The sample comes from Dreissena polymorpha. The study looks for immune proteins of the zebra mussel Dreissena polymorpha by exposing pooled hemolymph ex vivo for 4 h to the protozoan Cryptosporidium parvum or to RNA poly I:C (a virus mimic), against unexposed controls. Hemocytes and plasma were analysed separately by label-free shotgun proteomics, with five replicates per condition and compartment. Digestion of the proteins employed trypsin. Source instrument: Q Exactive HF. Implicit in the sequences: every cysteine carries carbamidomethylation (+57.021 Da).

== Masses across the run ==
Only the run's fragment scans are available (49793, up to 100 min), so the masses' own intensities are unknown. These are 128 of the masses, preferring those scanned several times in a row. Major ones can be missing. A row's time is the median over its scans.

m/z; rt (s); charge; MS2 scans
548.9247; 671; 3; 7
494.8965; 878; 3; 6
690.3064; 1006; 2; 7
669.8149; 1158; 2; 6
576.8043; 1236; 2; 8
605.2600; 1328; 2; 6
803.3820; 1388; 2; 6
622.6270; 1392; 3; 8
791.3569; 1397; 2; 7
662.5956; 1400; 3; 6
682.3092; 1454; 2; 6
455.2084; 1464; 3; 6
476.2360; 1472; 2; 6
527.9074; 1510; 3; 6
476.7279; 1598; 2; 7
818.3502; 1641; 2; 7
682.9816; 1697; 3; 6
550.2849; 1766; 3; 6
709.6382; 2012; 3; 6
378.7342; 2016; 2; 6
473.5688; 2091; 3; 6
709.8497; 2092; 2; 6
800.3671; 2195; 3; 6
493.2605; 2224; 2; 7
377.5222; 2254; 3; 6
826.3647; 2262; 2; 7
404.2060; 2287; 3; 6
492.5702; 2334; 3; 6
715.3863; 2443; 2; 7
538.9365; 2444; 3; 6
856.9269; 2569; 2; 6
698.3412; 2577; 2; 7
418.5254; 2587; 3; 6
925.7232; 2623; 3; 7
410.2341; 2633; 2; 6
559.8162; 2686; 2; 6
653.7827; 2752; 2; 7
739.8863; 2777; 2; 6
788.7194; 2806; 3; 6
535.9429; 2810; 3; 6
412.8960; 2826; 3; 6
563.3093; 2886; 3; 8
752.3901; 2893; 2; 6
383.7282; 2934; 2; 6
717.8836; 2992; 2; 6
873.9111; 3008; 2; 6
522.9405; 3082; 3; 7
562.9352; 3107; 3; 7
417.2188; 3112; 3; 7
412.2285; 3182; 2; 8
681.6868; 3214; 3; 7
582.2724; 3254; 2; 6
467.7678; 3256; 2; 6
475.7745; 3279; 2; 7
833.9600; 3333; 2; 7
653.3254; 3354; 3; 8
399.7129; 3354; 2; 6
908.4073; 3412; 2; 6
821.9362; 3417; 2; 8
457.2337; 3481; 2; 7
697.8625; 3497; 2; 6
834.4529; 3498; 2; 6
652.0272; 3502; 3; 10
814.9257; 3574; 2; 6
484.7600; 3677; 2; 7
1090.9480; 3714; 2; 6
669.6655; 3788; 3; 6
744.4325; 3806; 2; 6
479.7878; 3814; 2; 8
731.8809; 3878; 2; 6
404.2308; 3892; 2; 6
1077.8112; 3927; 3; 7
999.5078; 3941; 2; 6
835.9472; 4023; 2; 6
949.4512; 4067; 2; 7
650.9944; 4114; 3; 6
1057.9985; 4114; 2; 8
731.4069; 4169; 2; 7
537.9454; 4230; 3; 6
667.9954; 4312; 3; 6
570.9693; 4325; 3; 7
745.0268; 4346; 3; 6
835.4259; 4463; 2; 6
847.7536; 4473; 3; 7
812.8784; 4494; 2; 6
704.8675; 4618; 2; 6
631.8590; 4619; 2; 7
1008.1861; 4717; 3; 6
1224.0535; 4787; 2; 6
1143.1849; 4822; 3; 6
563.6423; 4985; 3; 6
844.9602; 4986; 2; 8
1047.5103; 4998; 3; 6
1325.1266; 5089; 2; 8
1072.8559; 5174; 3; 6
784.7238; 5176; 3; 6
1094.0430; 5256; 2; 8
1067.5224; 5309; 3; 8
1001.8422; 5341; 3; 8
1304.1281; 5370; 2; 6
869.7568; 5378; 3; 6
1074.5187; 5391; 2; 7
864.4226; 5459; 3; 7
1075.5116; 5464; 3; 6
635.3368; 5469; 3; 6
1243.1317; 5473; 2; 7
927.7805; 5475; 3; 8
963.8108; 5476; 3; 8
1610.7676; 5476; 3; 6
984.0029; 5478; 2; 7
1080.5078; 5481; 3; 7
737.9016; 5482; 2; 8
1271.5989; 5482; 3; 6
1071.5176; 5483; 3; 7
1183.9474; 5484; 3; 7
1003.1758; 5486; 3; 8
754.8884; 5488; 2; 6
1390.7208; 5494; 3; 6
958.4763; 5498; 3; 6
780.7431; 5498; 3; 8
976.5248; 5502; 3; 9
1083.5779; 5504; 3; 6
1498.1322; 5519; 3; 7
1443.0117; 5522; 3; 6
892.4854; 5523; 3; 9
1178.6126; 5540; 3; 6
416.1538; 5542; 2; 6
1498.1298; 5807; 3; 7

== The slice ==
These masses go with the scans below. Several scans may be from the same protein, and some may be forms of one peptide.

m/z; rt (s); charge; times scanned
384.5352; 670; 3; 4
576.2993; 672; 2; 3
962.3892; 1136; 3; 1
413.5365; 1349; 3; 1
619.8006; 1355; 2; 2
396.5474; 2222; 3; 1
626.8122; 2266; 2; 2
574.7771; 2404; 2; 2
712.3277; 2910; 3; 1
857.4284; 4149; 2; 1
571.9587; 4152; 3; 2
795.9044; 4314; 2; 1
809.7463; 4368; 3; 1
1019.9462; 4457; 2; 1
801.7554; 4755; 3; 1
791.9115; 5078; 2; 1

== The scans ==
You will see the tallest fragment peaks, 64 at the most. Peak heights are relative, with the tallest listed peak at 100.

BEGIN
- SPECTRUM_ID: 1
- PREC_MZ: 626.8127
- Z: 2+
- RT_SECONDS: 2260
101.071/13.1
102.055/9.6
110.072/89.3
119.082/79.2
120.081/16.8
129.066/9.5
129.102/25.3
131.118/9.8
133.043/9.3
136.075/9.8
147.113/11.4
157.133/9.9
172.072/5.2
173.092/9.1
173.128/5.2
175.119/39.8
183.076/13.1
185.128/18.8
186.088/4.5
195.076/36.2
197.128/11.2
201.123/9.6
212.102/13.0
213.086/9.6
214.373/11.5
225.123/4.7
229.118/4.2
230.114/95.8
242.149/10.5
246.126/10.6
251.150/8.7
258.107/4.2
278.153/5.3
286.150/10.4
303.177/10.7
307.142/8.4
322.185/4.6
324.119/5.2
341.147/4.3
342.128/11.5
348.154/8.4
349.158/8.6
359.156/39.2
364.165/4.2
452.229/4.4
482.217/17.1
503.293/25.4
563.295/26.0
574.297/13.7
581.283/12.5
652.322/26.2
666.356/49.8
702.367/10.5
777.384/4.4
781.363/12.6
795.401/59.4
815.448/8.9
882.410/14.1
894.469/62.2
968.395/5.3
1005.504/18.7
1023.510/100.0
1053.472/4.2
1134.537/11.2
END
Identified fragments: none made
Interpretation: not identified
A peptide near this m/z would explain some peaks: EAGNTEAVCFR, 2+, precursor 627.28. Ions: y(1) = 175.12 | b(3) = 258.11 | y(2) = 322.19 | y(3) = 482.22 | y(4) = 581.28 | y(5) = 652.32 | y(6) = 781.36 | y(7) = 882.41 | y(9) = 1053.47

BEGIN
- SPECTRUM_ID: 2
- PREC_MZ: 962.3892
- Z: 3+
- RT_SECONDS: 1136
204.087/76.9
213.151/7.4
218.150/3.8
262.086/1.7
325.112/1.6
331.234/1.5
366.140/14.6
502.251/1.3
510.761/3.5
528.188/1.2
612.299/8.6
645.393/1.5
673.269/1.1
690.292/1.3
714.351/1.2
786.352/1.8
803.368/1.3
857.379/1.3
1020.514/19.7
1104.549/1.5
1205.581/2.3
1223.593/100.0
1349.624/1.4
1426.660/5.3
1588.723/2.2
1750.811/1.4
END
Identified fragments: none made
Interpretation: no confident match

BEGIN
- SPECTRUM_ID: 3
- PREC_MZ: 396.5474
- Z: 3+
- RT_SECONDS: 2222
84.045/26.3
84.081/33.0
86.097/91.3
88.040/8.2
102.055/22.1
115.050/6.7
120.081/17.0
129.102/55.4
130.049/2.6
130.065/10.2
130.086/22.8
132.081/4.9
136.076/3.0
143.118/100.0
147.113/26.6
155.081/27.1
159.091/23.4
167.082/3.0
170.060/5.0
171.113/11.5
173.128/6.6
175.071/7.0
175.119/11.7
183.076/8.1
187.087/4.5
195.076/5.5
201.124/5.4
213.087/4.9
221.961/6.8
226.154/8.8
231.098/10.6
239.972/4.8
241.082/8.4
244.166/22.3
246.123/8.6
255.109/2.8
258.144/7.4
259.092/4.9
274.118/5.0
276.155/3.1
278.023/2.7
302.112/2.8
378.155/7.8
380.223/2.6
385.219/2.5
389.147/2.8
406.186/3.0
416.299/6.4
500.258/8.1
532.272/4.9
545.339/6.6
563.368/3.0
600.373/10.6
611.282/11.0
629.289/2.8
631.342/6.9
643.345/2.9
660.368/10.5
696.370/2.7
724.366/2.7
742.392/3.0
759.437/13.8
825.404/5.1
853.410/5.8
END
Identified fragments: y(1) = 147.11 | y(2) = 276.16 | y(4) = 545.34 | y(5) = 660.37 | y(6) = 759.44 | y(6)^2 = 380.22 | b(2) = 171.11 | y(1)-H2O = 129.10 | y(1)-NH3 = 130.09 | y(2)-H2O = 258.14 | y(5)-NH3 = 643.35 | y(8)-H2O^2 = 500.26 | a(2) = 143.12 | internal-DRI = 385.22 | imm. E-H2O = 84.05 | imm. K-NH3 = 84.08 | imm. L/I = 86.10 | imm. D = 88.04 | imm. E = 102.06
Interpretation: GLEEVDRIEK (prob. 99%)

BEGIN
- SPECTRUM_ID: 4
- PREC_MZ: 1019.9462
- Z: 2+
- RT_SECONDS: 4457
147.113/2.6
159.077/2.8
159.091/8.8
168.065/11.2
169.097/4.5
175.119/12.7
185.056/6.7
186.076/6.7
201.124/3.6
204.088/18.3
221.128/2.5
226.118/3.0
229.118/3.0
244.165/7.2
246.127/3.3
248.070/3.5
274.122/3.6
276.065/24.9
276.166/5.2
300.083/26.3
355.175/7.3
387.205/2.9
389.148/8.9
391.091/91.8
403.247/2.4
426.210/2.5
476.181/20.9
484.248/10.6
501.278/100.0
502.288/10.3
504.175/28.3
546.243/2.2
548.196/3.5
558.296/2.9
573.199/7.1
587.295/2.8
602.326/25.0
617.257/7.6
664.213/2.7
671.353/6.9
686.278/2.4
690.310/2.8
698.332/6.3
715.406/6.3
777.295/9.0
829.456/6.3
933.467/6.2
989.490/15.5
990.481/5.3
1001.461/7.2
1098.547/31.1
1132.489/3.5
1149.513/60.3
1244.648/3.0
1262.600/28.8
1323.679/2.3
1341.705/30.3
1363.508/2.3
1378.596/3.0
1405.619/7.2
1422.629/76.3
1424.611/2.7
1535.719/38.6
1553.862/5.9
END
Identified fragments: y(1) = 175.12 | y(2) = 276.17 | y(4) = 501.28 | y(5) = 602.33 | y(6) = 715.41 | y(7) = 829.46 | y(8) = 989.49 | y(9) = 1149.51 | y(10) = 1262.60 | y(11) = 1422.63 | y(12) = 1535.72 | b(2) = 276.07 | b(3) = 391.09 | b(4) = 504.18 | b(5) = 617.26 | b(6) = 777.30 | y(4)-NH3 = 484.25 | y(9)-NH3 = 1132.49 | a(2) = 248.07 | a(4) = 476.18 | internal-DI-CO = 201.12 | internal-PQ = 226.12 | internal-DI = 229.12 | internal-IC-CO = 246.13 | internal-IC = 274.12 | internal-IIC = 387.21 | internal-CDI = 389.15 | internal-ICCN = 548.20
Interpretation: DCDIICICCNLTPQTR (prob. 99%)

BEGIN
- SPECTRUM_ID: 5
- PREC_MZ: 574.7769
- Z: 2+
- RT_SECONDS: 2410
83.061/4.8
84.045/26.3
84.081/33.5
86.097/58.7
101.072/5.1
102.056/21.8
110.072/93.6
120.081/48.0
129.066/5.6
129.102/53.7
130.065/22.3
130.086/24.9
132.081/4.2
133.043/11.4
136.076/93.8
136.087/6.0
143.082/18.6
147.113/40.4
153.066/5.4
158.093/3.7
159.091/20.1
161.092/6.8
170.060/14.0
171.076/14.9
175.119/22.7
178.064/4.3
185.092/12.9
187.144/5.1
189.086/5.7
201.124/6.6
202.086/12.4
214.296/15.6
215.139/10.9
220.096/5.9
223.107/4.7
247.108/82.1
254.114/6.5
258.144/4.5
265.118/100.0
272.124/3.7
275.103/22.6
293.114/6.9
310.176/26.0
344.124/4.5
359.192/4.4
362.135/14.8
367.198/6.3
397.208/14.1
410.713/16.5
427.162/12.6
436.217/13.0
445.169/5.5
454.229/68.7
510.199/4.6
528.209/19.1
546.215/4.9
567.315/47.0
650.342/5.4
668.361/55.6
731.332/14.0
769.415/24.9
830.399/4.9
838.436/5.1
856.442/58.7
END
Identified fragments: y(1) = 147.11 | y(2) = 310.18 | y(3) = 397.21 | y(4) = 454.23 | y(5) = 567.32 | y(6) = 668.36 | y(7) = 769.42 | y(8) = 856.44 | b(2) = 293.11 | y(1)-H2O = 129.10 | y(1)-NH3 = 130.09 | y(4)-H2O = 436.22 | y(8)-H2O = 838.44 | b(2)-H2O = 275.10 | b(3)-H2O = 362.14 | a(1) = 102.06 | a(2) = 265.12 | internal-ST-CO = 161.09 | internal-ST-H2O = 171.08 | internal-TL-CO = 187.14 | internal-ST = 189.09 | internal-TL = 215.14 | internal-LGS = 258.14 | internal-TLGS = 359.19 | imm. E-H2O = 84.05 | imm. K-NH3 = 84.08 | imm. L/I = 86.10 | imm. Y = 136.08
Interpretation: EYSTTLGSYK (prob. 99%)

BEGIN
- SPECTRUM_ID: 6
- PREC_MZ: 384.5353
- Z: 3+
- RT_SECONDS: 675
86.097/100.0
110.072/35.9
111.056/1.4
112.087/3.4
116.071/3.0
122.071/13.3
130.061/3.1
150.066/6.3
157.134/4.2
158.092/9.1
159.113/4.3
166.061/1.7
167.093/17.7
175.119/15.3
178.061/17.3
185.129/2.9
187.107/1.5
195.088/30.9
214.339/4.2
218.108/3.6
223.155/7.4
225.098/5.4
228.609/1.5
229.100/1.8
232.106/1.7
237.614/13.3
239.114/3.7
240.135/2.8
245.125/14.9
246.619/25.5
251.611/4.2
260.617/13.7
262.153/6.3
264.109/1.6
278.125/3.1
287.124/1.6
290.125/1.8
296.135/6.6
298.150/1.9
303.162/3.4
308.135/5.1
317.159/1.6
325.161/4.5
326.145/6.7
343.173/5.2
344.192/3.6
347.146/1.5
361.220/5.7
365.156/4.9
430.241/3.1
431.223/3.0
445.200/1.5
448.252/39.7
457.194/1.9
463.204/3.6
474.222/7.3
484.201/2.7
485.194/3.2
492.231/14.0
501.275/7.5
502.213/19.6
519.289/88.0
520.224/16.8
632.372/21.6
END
Identified fragments: y(1) = 175.12 | y(2) = 262.15 | y(3) = 361.22 | y(4) = 448.25 | y(5) = 519.29 | y(6) = 632.37 | b(2) = 195.09 | b(3) = 296.14 | b(5) = 520.22 | b(5)^2 = 260.62 | b(6)^2 = 317.16 | y(1)-NH3 = 158.09 | y(2)-NH3 = 245.13 | y(3)-NH3 = 344.19 | y(4)-H2O = 430.24 | y(4)-NH3 = 431.22 | y(5)-H2O = 501.28 | b(3)-H2O = 278.13 | b(4)-H2O = 365.16 | b(5)-H2O = 502.21 | b(5)-H2O^2 = 251.61 | a(2) = 167.09 | a(5) = 492.23 | internal-IA-CO = 157.13 | internal-SV-CO = 159.11 | internal-IA = 185.13 | internal-SV = 187.11 | internal-SH = 225.10 | internal-HT = 239.11 | internal-HTS-H2O = 308.14 | internal-HTS = 326.15 | internal-HTSH = 463.20 | imm. L/I = 86.10 | imm. H = 110.07 | imm. R-NH3 = 112.09
Interpretation: GHTSHIASVSR (prob. 99%)

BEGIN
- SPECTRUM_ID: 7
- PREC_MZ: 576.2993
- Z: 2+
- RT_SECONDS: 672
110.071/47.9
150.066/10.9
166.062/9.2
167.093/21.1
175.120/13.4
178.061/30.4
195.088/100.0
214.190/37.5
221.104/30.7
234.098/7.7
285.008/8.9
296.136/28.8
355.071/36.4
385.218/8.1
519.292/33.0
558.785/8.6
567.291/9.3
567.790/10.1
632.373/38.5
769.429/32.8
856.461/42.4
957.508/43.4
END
Same neutral mass as scan 6, in a different charge state and at about the same time. Shared peaks include scan 6's b(2), b(3), y(1), y(5) and y(6).
Identified fragments: y(1) = 175.12 | y(5) = 519.29 | y(6) = 632.37 | y(7) = 769.43 | y(7)^2 = 385.22 | y(8) = 856.46 | y(9) = 957.51 | b(2) = 195.09 | b(3) = 296.14 | a(2) = 167.09 | parent-H2O^2 = 567.29 | parent-NH3^2 = 567.79 | imm. H = 110.07
Interpretation: GHTSHIASVSR (prob. 99%)

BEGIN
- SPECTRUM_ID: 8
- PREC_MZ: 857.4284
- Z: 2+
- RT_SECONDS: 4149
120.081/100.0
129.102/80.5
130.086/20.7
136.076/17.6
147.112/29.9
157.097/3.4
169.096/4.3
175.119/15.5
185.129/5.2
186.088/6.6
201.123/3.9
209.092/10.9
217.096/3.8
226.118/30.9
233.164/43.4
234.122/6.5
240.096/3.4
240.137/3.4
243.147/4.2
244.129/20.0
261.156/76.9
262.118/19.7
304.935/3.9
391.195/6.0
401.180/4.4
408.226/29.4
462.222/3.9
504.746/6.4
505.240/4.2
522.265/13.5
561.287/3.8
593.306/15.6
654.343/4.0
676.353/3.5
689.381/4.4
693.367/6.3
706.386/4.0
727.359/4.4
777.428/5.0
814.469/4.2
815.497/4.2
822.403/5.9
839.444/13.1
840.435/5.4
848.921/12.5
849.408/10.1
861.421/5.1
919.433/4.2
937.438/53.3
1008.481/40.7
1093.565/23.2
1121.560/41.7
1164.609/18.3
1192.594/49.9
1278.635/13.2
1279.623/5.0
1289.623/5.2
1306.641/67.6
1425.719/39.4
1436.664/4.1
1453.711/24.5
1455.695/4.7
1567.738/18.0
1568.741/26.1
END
Identified fragments: y(1) = 147.11 | y(4) = 522.27 | y(5) = 593.31 | y(6) = 706.39 | y(7) = 777.43 | b(2) = 261.16 | b(3) = 408.23 | b(5) = 693.37 | b(6) = 822.40 | b(7) = 937.44 | b(8) = 1008.48 | b(8)^2 = 504.75 | b(9) = 1121.56 | b(9)^2 = 561.29 | b(10) = 1192.59 | b(11) = 1306.64 | b(12) = 1453.71 | b(12)^2 = 727.36 | b(13) = 1567.74 | y(1)-H2O = 129.10 | y(1)-NH3 = 130.09 | y(2)-NH3 = 244.13 | y(3)-NH3 = 391.20 | y(4)-NH3 = 505.24 | b(2)-H2O = 243.15 | b(5)-NH3 = 676.35 | b(7)-H2O = 919.43 | b(11)-NH3 = 1289.62 | b(12)-NH3 = 1436.66 | a(2) = 233.16 | a(9) = 1093.57 | a(10) = 1164.61 | a(11) = 1278.64 | a(12) = 1425.72 | parent-NH3^2 = 848.92 | internal-AL = 185.13 | internal-AN = 186.09 | internal-NF-CO = 234.12 | internal-NF = 262.12 | imm. F = 120.08 | b(13) isotope = 1568.74
Interpretation: FLFEREDALANFNK (prob. 90%)

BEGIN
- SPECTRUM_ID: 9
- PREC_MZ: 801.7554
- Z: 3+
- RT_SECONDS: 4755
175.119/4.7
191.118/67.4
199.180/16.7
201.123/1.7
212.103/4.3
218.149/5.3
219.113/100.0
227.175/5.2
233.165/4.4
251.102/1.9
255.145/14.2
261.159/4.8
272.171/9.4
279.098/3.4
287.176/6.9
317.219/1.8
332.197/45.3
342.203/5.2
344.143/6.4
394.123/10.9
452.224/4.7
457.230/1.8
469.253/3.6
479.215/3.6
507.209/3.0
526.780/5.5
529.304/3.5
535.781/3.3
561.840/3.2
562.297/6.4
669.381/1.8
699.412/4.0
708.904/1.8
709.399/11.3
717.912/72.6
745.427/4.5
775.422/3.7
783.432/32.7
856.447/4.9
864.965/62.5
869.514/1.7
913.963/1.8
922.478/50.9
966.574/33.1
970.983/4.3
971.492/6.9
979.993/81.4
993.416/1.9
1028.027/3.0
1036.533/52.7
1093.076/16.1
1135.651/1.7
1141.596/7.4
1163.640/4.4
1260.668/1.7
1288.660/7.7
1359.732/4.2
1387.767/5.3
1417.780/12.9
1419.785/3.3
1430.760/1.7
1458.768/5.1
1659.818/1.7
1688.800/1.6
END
Identified fragments: y(1) = 175.12 | y(2) = 272.17 | y(5) = 529.30 | y(7) = 699.41 | y(9) = 869.51 | y(10) = 966.57 | y(11)^2 = 561.84 | y(13)^2 = 669.38 | y(14)^2 = 717.91 | y(15)^2 = 783.43 | y(16)^2 = 864.97 | y(17)^2 = 922.48 | y(18)^2 = 979.99 | y(19)^2 = 1036.53 | y(20)^2 = 1093.08 | b(2) = 219.11 | b(3) = 332.20 | y(2)-NH3 = 255.15 | y(14)-NH3 = 1417.78 | y(14)-H2O^2 = 708.90 | y(14)-NH3^2 = 709.40 | y(16)-NH3^2 = 856.45 | y(17)-NH3^2 = 913.96 | y(18)-H2O^2 = 970.98 | y(19)-NH3^2 = 1028.03 | a(2) = 191.12 | internal-LI-CO = 199.18 | internal-SL = 201.12 | internal-PN = 212.10 | internal-LI = 227.18 | internal-FL-CO = 233.17 | internal-DY-CO = 251.10 | internal-FL = 261.16 | internal-DY = 279.10 | internal-LID = 342.20 | internal-IDD = 344.14 | internal-DDY = 394.12 | internal-LIDD = 457.23 | internal-PNTR = 469.25 | internal-IDDY = 507.21 | y(18)-H2O^2 isotope = 971.49
Interpretation: AFLIDDYMPNTRPGLGIGSLPR (prob. 99%)

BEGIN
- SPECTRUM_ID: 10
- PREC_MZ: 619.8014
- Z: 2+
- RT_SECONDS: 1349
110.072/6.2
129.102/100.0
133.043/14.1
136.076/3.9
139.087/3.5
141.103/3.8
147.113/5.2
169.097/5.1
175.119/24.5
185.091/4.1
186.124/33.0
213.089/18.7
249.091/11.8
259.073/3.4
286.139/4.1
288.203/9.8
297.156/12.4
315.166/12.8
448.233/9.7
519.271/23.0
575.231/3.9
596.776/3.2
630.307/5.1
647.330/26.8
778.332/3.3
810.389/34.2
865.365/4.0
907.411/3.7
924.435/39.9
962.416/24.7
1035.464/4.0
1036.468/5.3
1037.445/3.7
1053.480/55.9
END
Identified fragments: y(1) = 175.12 | y(2) = 288.20 | y(3) = 448.23 | y(4) = 519.27 | y(5) = 647.33 | y(6) = 810.39 | y(7) = 924.44 | y(8) = 1053.48 | b(2) = 186.12 | b(3) = 315.17 | y(5)-NH3 = 630.31 | y(7)-NH3 = 907.41 | y(8)-H2O = 1035.46 | b(2)-NH3 = 169.10 | b(3)-H2O = 297.16 | imm. C(cam) = 133.04 | imm. Y = 136.08
Interpretation: GKENYQACLR (prob. 99%)

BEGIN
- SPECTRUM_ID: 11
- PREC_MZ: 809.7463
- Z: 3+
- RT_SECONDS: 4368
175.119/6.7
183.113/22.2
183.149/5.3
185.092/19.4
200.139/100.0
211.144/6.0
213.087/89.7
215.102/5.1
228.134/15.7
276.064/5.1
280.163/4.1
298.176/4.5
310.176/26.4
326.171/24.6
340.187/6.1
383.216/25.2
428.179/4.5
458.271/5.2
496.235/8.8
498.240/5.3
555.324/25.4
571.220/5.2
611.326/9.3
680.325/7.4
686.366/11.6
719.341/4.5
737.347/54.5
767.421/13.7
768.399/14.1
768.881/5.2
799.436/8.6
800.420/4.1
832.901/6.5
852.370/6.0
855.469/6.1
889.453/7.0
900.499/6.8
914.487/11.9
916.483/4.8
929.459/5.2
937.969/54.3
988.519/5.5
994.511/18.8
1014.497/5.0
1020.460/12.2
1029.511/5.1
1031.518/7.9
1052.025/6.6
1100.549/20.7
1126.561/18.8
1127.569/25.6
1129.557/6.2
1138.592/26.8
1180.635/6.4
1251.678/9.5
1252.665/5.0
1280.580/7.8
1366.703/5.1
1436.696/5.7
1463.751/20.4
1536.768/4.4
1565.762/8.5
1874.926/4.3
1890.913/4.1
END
Identified fragments: y(2) = 310.18 | y(4) = 496.24 | y(6) = 680.33 | y(7) = 737.35 | y(8) = 852.37 | y(10) = 1020.46 | y(12) = 1280.58 | y(15)^2 = 832.90 | y(17) = 1874.93 | y(17)^2 = 937.97 | y(18)^2 = 994.51 | y(19)^2 = 1052.03 | y(20)^2 = 1100.55 | b(2) = 228.13 | y(7)-H2O = 719.34 | y(17)-NH3^2 = 929.46 | a(2) = 200.14 | internal-LP-CO = 183.15 | internal-PS = 185.09 | internal-LP = 211.14 | internal-PD = 213.09 | internal-LPD = 326.17 | internal-PLE = 340.19
Interpretation: NLPDLPLEVRPYPADGPSGEYK (prob. 99%)

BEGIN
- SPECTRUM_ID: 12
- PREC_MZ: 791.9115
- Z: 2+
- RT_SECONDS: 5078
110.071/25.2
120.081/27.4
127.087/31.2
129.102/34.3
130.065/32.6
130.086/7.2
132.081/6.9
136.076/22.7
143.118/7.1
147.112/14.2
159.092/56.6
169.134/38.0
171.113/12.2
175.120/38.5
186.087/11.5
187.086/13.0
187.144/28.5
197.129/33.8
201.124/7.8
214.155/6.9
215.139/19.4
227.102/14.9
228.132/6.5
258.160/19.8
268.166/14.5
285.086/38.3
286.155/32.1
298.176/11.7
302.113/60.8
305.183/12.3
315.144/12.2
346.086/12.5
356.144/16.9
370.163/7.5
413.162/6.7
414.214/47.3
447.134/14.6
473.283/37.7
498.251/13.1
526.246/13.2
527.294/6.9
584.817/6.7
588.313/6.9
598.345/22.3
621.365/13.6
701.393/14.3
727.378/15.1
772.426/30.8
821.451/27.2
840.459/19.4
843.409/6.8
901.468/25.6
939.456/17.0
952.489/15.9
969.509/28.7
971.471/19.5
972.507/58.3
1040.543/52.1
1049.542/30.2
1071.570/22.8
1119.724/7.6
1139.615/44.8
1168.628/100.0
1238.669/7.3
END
Identified fragments: y(1) = 175.12 | y(4) = 473.28 | y(5) = 588.31 | y(6) = 701.39 | y(7) = 772.43 | y(8) = 901.47 | y(9) = 972.51 | y(10) = 1071.57 | y(11) = 1168.63 | y(11)^2 = 584.82 | b(2) = 302.11 | y(2)-NH3 = 286.16 | y(10)-H2O^2 = 527.29 | internal-PVA = 268.17 | imm. W = 159.09
Interpretation: WDLPVAEALDLGQR (prob. 99%)

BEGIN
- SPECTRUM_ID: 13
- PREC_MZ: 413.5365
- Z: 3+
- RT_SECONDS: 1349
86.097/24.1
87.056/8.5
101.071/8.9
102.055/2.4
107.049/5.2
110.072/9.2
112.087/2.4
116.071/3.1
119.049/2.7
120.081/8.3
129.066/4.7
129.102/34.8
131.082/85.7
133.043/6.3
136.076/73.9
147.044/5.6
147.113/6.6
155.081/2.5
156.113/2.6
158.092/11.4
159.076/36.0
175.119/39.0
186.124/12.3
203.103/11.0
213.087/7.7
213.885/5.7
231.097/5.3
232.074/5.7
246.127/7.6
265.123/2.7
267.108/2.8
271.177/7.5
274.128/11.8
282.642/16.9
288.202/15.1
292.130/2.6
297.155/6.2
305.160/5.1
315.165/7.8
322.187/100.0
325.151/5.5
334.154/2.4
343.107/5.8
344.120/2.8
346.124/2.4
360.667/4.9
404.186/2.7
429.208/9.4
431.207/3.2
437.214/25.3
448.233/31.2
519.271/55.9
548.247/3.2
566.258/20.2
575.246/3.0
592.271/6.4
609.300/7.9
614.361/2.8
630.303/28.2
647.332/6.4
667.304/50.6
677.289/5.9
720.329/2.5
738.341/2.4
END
Same neutral mass as scan 10, at another charge and at about the same time. Recurring here: scan 10's b(2), b(3), y(1), y(2), y(3), y(4) and y(5).
Identified fragments: y(1) = 175.12 | y(2) = 288.20 | y(3) = 448.23 | y(4) = 519.27 | y(5) = 647.33 | b(2) = 186.12 | b(3) = 315.17 | b(4) = 429.21 | b(5) = 592.27 | b(6) = 720.33 | b(6)^2 = 360.67 | y(1)-NH3 = 158.09 | y(2)-NH3 = 271.18 | y(3)-NH3 = 431.21 | y(5)-NH3 = 630.30 | b(3)-H2O = 297.16 | b(5)-NH3 = 575.25 | imm. L/I = 86.10 | imm. N = 87.06 | imm. Q = 101.07 | imm. E = 102.06 | imm. R-NH3 = 112.09 | imm. C(cam) = 133.04 | imm. Y = 136.08
Interpretation: GKENYQACLR (prob. 99%)

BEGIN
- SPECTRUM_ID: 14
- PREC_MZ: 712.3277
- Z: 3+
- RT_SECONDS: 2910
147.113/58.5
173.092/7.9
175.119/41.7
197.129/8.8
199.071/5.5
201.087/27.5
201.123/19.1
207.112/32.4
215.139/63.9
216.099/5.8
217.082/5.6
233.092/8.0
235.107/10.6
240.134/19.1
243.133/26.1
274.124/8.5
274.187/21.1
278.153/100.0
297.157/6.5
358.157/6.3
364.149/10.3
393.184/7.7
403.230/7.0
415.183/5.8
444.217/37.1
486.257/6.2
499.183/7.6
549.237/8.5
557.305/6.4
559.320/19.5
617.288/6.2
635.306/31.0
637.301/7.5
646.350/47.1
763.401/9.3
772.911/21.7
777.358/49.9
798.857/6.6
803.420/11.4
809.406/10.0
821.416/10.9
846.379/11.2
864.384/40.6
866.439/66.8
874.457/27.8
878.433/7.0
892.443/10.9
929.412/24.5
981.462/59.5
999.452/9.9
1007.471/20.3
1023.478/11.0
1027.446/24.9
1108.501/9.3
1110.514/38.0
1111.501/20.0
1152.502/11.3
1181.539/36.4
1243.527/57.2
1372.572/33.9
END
Identified fragments: y(1) = 147.11 | y(2) = 278.15 | y(3) = 393.18 | y(5) = 635.31 | y(6) = 763.40 | y(7) = 892.44 | y(8) = 1007.47 | b(4) = 549.24 | b(6) = 777.36 | b(7) = 864.38 | b(8) = 1027.45 | b(10) = 1243.53 | b(11) = 1372.57 | b(15)^2 = 929.41 | b(7)-H2O = 846.38 | b(13)-NH3^2 = 798.86 | a(8) = 999.45 | internal-DEKL = 486.26
Interpretation: YNDRLDSYTDEKLEDMK (prob. 99%)
Likely also present: ELAEDGYSGVEVR, 2+, precursor 712.34. Ions: y(1) = 175.12 | b(2) = 243.13 | y(2) = 274.19 | y(3) = 403.23 | y(5) = 559.32 | y(6) = 646.35 | y(8) = 866.44 | y(9) = 981.46 | y(11) = 1181.54

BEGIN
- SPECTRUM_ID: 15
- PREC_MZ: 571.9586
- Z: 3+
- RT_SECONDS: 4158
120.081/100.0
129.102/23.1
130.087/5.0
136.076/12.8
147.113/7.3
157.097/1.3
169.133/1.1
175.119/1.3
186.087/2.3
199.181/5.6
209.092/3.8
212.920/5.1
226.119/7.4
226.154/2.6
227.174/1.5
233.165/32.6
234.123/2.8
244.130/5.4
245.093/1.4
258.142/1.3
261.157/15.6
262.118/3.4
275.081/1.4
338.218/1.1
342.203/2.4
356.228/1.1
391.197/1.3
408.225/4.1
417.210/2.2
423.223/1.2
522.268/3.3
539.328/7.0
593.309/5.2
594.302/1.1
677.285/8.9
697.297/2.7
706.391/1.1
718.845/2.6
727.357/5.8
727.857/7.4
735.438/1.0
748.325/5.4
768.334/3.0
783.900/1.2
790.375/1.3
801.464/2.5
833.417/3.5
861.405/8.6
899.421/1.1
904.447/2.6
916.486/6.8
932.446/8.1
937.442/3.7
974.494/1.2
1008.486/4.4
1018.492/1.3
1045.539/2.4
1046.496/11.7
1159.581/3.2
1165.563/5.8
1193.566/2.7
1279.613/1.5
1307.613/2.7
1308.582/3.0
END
Same neutral mass as scan 8, at another charge and at about the same time. Recurring here: scan 8's b(3), b(7), b(8), b(12)^2, y(1), y(4), y(5) and y(6).
Identified fragments: y(1) = 147.11 | y(4) = 522.27 | y(5) = 593.31 | y(6) = 706.39 | y(13)^2 = 783.90 | b(2) = 261.16 | b(3) = 408.23 | b(7) = 937.44 | b(8) = 1008.49 | b(12)^2 = 727.36 | y(1)-H2O = 129.10 | y(1)-NH3 = 130.09 | y(2)-NH3 = 244.13 | y(3)-NH3 = 391.20 | y(10)-H2O = 1159.58 | b(12)-NH3^2 = 718.85 | a(2) = 233.17 | internal-AN = 186.09 | internal-NF-CO = 234.12 | internal-NF = 262.12 | imm. F = 120.08 | b(12)^2 isotope = 727.86
Interpretation: FLFEREDALANFNK (prob. 99%)

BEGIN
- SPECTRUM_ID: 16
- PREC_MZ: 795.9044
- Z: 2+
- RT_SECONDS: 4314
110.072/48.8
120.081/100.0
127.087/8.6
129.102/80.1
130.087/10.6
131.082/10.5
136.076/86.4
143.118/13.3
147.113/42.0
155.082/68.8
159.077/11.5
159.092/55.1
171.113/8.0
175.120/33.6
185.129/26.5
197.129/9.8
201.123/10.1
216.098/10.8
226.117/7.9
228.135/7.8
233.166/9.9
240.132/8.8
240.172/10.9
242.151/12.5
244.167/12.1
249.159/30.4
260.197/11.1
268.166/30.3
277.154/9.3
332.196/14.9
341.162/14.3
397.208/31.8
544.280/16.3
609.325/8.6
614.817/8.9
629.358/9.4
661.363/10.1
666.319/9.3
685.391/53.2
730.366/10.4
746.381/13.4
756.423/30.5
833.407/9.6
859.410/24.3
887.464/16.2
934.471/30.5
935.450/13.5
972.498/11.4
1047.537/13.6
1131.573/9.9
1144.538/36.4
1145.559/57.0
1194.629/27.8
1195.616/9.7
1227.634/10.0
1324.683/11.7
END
Identified fragments: y(1) = 147.11 | y(2) = 260.20 | y(5) = 609.33 | y(6) = 746.38 | y(7) = 833.41 | y(8) = 934.47 | y(9) = 1047.54 | y(10) = 1194.63 | b(2) = 155.08 | b(3) = 268.17 | b(4) = 397.21 | b(5) = 544.28 | b(12)^2 = 666.32 | y(1)-H2O = 129.10 | y(1)-NH3 = 130.09 | a(2) = 127.09 | a(3) = 240.17 | internal-GI-CO = 143.12 | internal-GI = 171.11 | imm. H = 110.07 | imm. F = 120.08 | imm. Y = 136.08
Interpretation: PGIEFLTSHGYEIK (prob. 90%)

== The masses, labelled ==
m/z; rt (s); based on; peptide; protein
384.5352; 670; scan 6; GHTSHIASVSR; Uncharacterized protein (A0A9D4N5A3)
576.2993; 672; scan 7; GHTSHIASVSR; Uncharacterized protein (A0A9D4N5A3)
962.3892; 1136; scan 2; unlabelled; -
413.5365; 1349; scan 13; GKENYQACLR; Uncharacterized protein (A0A9D4N5A3)
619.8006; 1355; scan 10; GKENYQACLR; Uncharacterized protein (A0A9D4N5A3)
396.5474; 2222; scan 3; GLEEVDRIEK; Uncharacterized protein (A0A9D4N5A3)
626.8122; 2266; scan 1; unlabelled; -
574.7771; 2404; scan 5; EYSTTLGSYK; Uncharacterized protein (A0A9D4N5A3)
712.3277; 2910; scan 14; YNDRLDSYTDEKLEDMK; Uncharacterized protein (A0A9D4N5A3)
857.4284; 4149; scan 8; FLFEREDALANFNK; Uncharacterized protein (A0A9D4N5A3)
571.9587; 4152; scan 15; FLFEREDALANFNK; Uncharacterized protein (A0A9D4N5A3)
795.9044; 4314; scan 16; PGIEFLTSHGYEIK; Glyoxylate reductase/hydroxypyruvate reductase (A0A9D4IZM8)
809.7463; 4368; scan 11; NLPDLPLEVRPYPADGPSGEYK; Uncharacterized protein (A0A9D4N5A3)
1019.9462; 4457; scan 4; DCDIICICCNLTPQTR; Glyoxylate reductase/hydroxypyruvate reductase (A0A9D4IZM8)
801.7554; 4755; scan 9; AFLIDDYMPNTRPGLGIGSLPR; Uncharacterized protein (A0A9D4N5A3)
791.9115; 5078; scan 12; WDLPVAEALDLGQR; Proteasome subunit beta (A0A9D4DZV2)

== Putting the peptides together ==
- Scans 3, 5, 6, 7, 8, 9, 10, 11, 13, 14 and 15: 8 peptides of Uncharacterized protein (DPMN_012308, A0A9D4N5A3). These scans cover residues 56-82, 186-196, 253-284, 300-309, 339-352 and 368-389 of its 451 residues.
- Scans 4 and 16: 2 peptides of Glyoxylate reductase/hydroxypyruvate reductase (DPMN_168429, A0A9D4IZM8). These scans cover residues 17-30 and 205-220 of its 325 residues.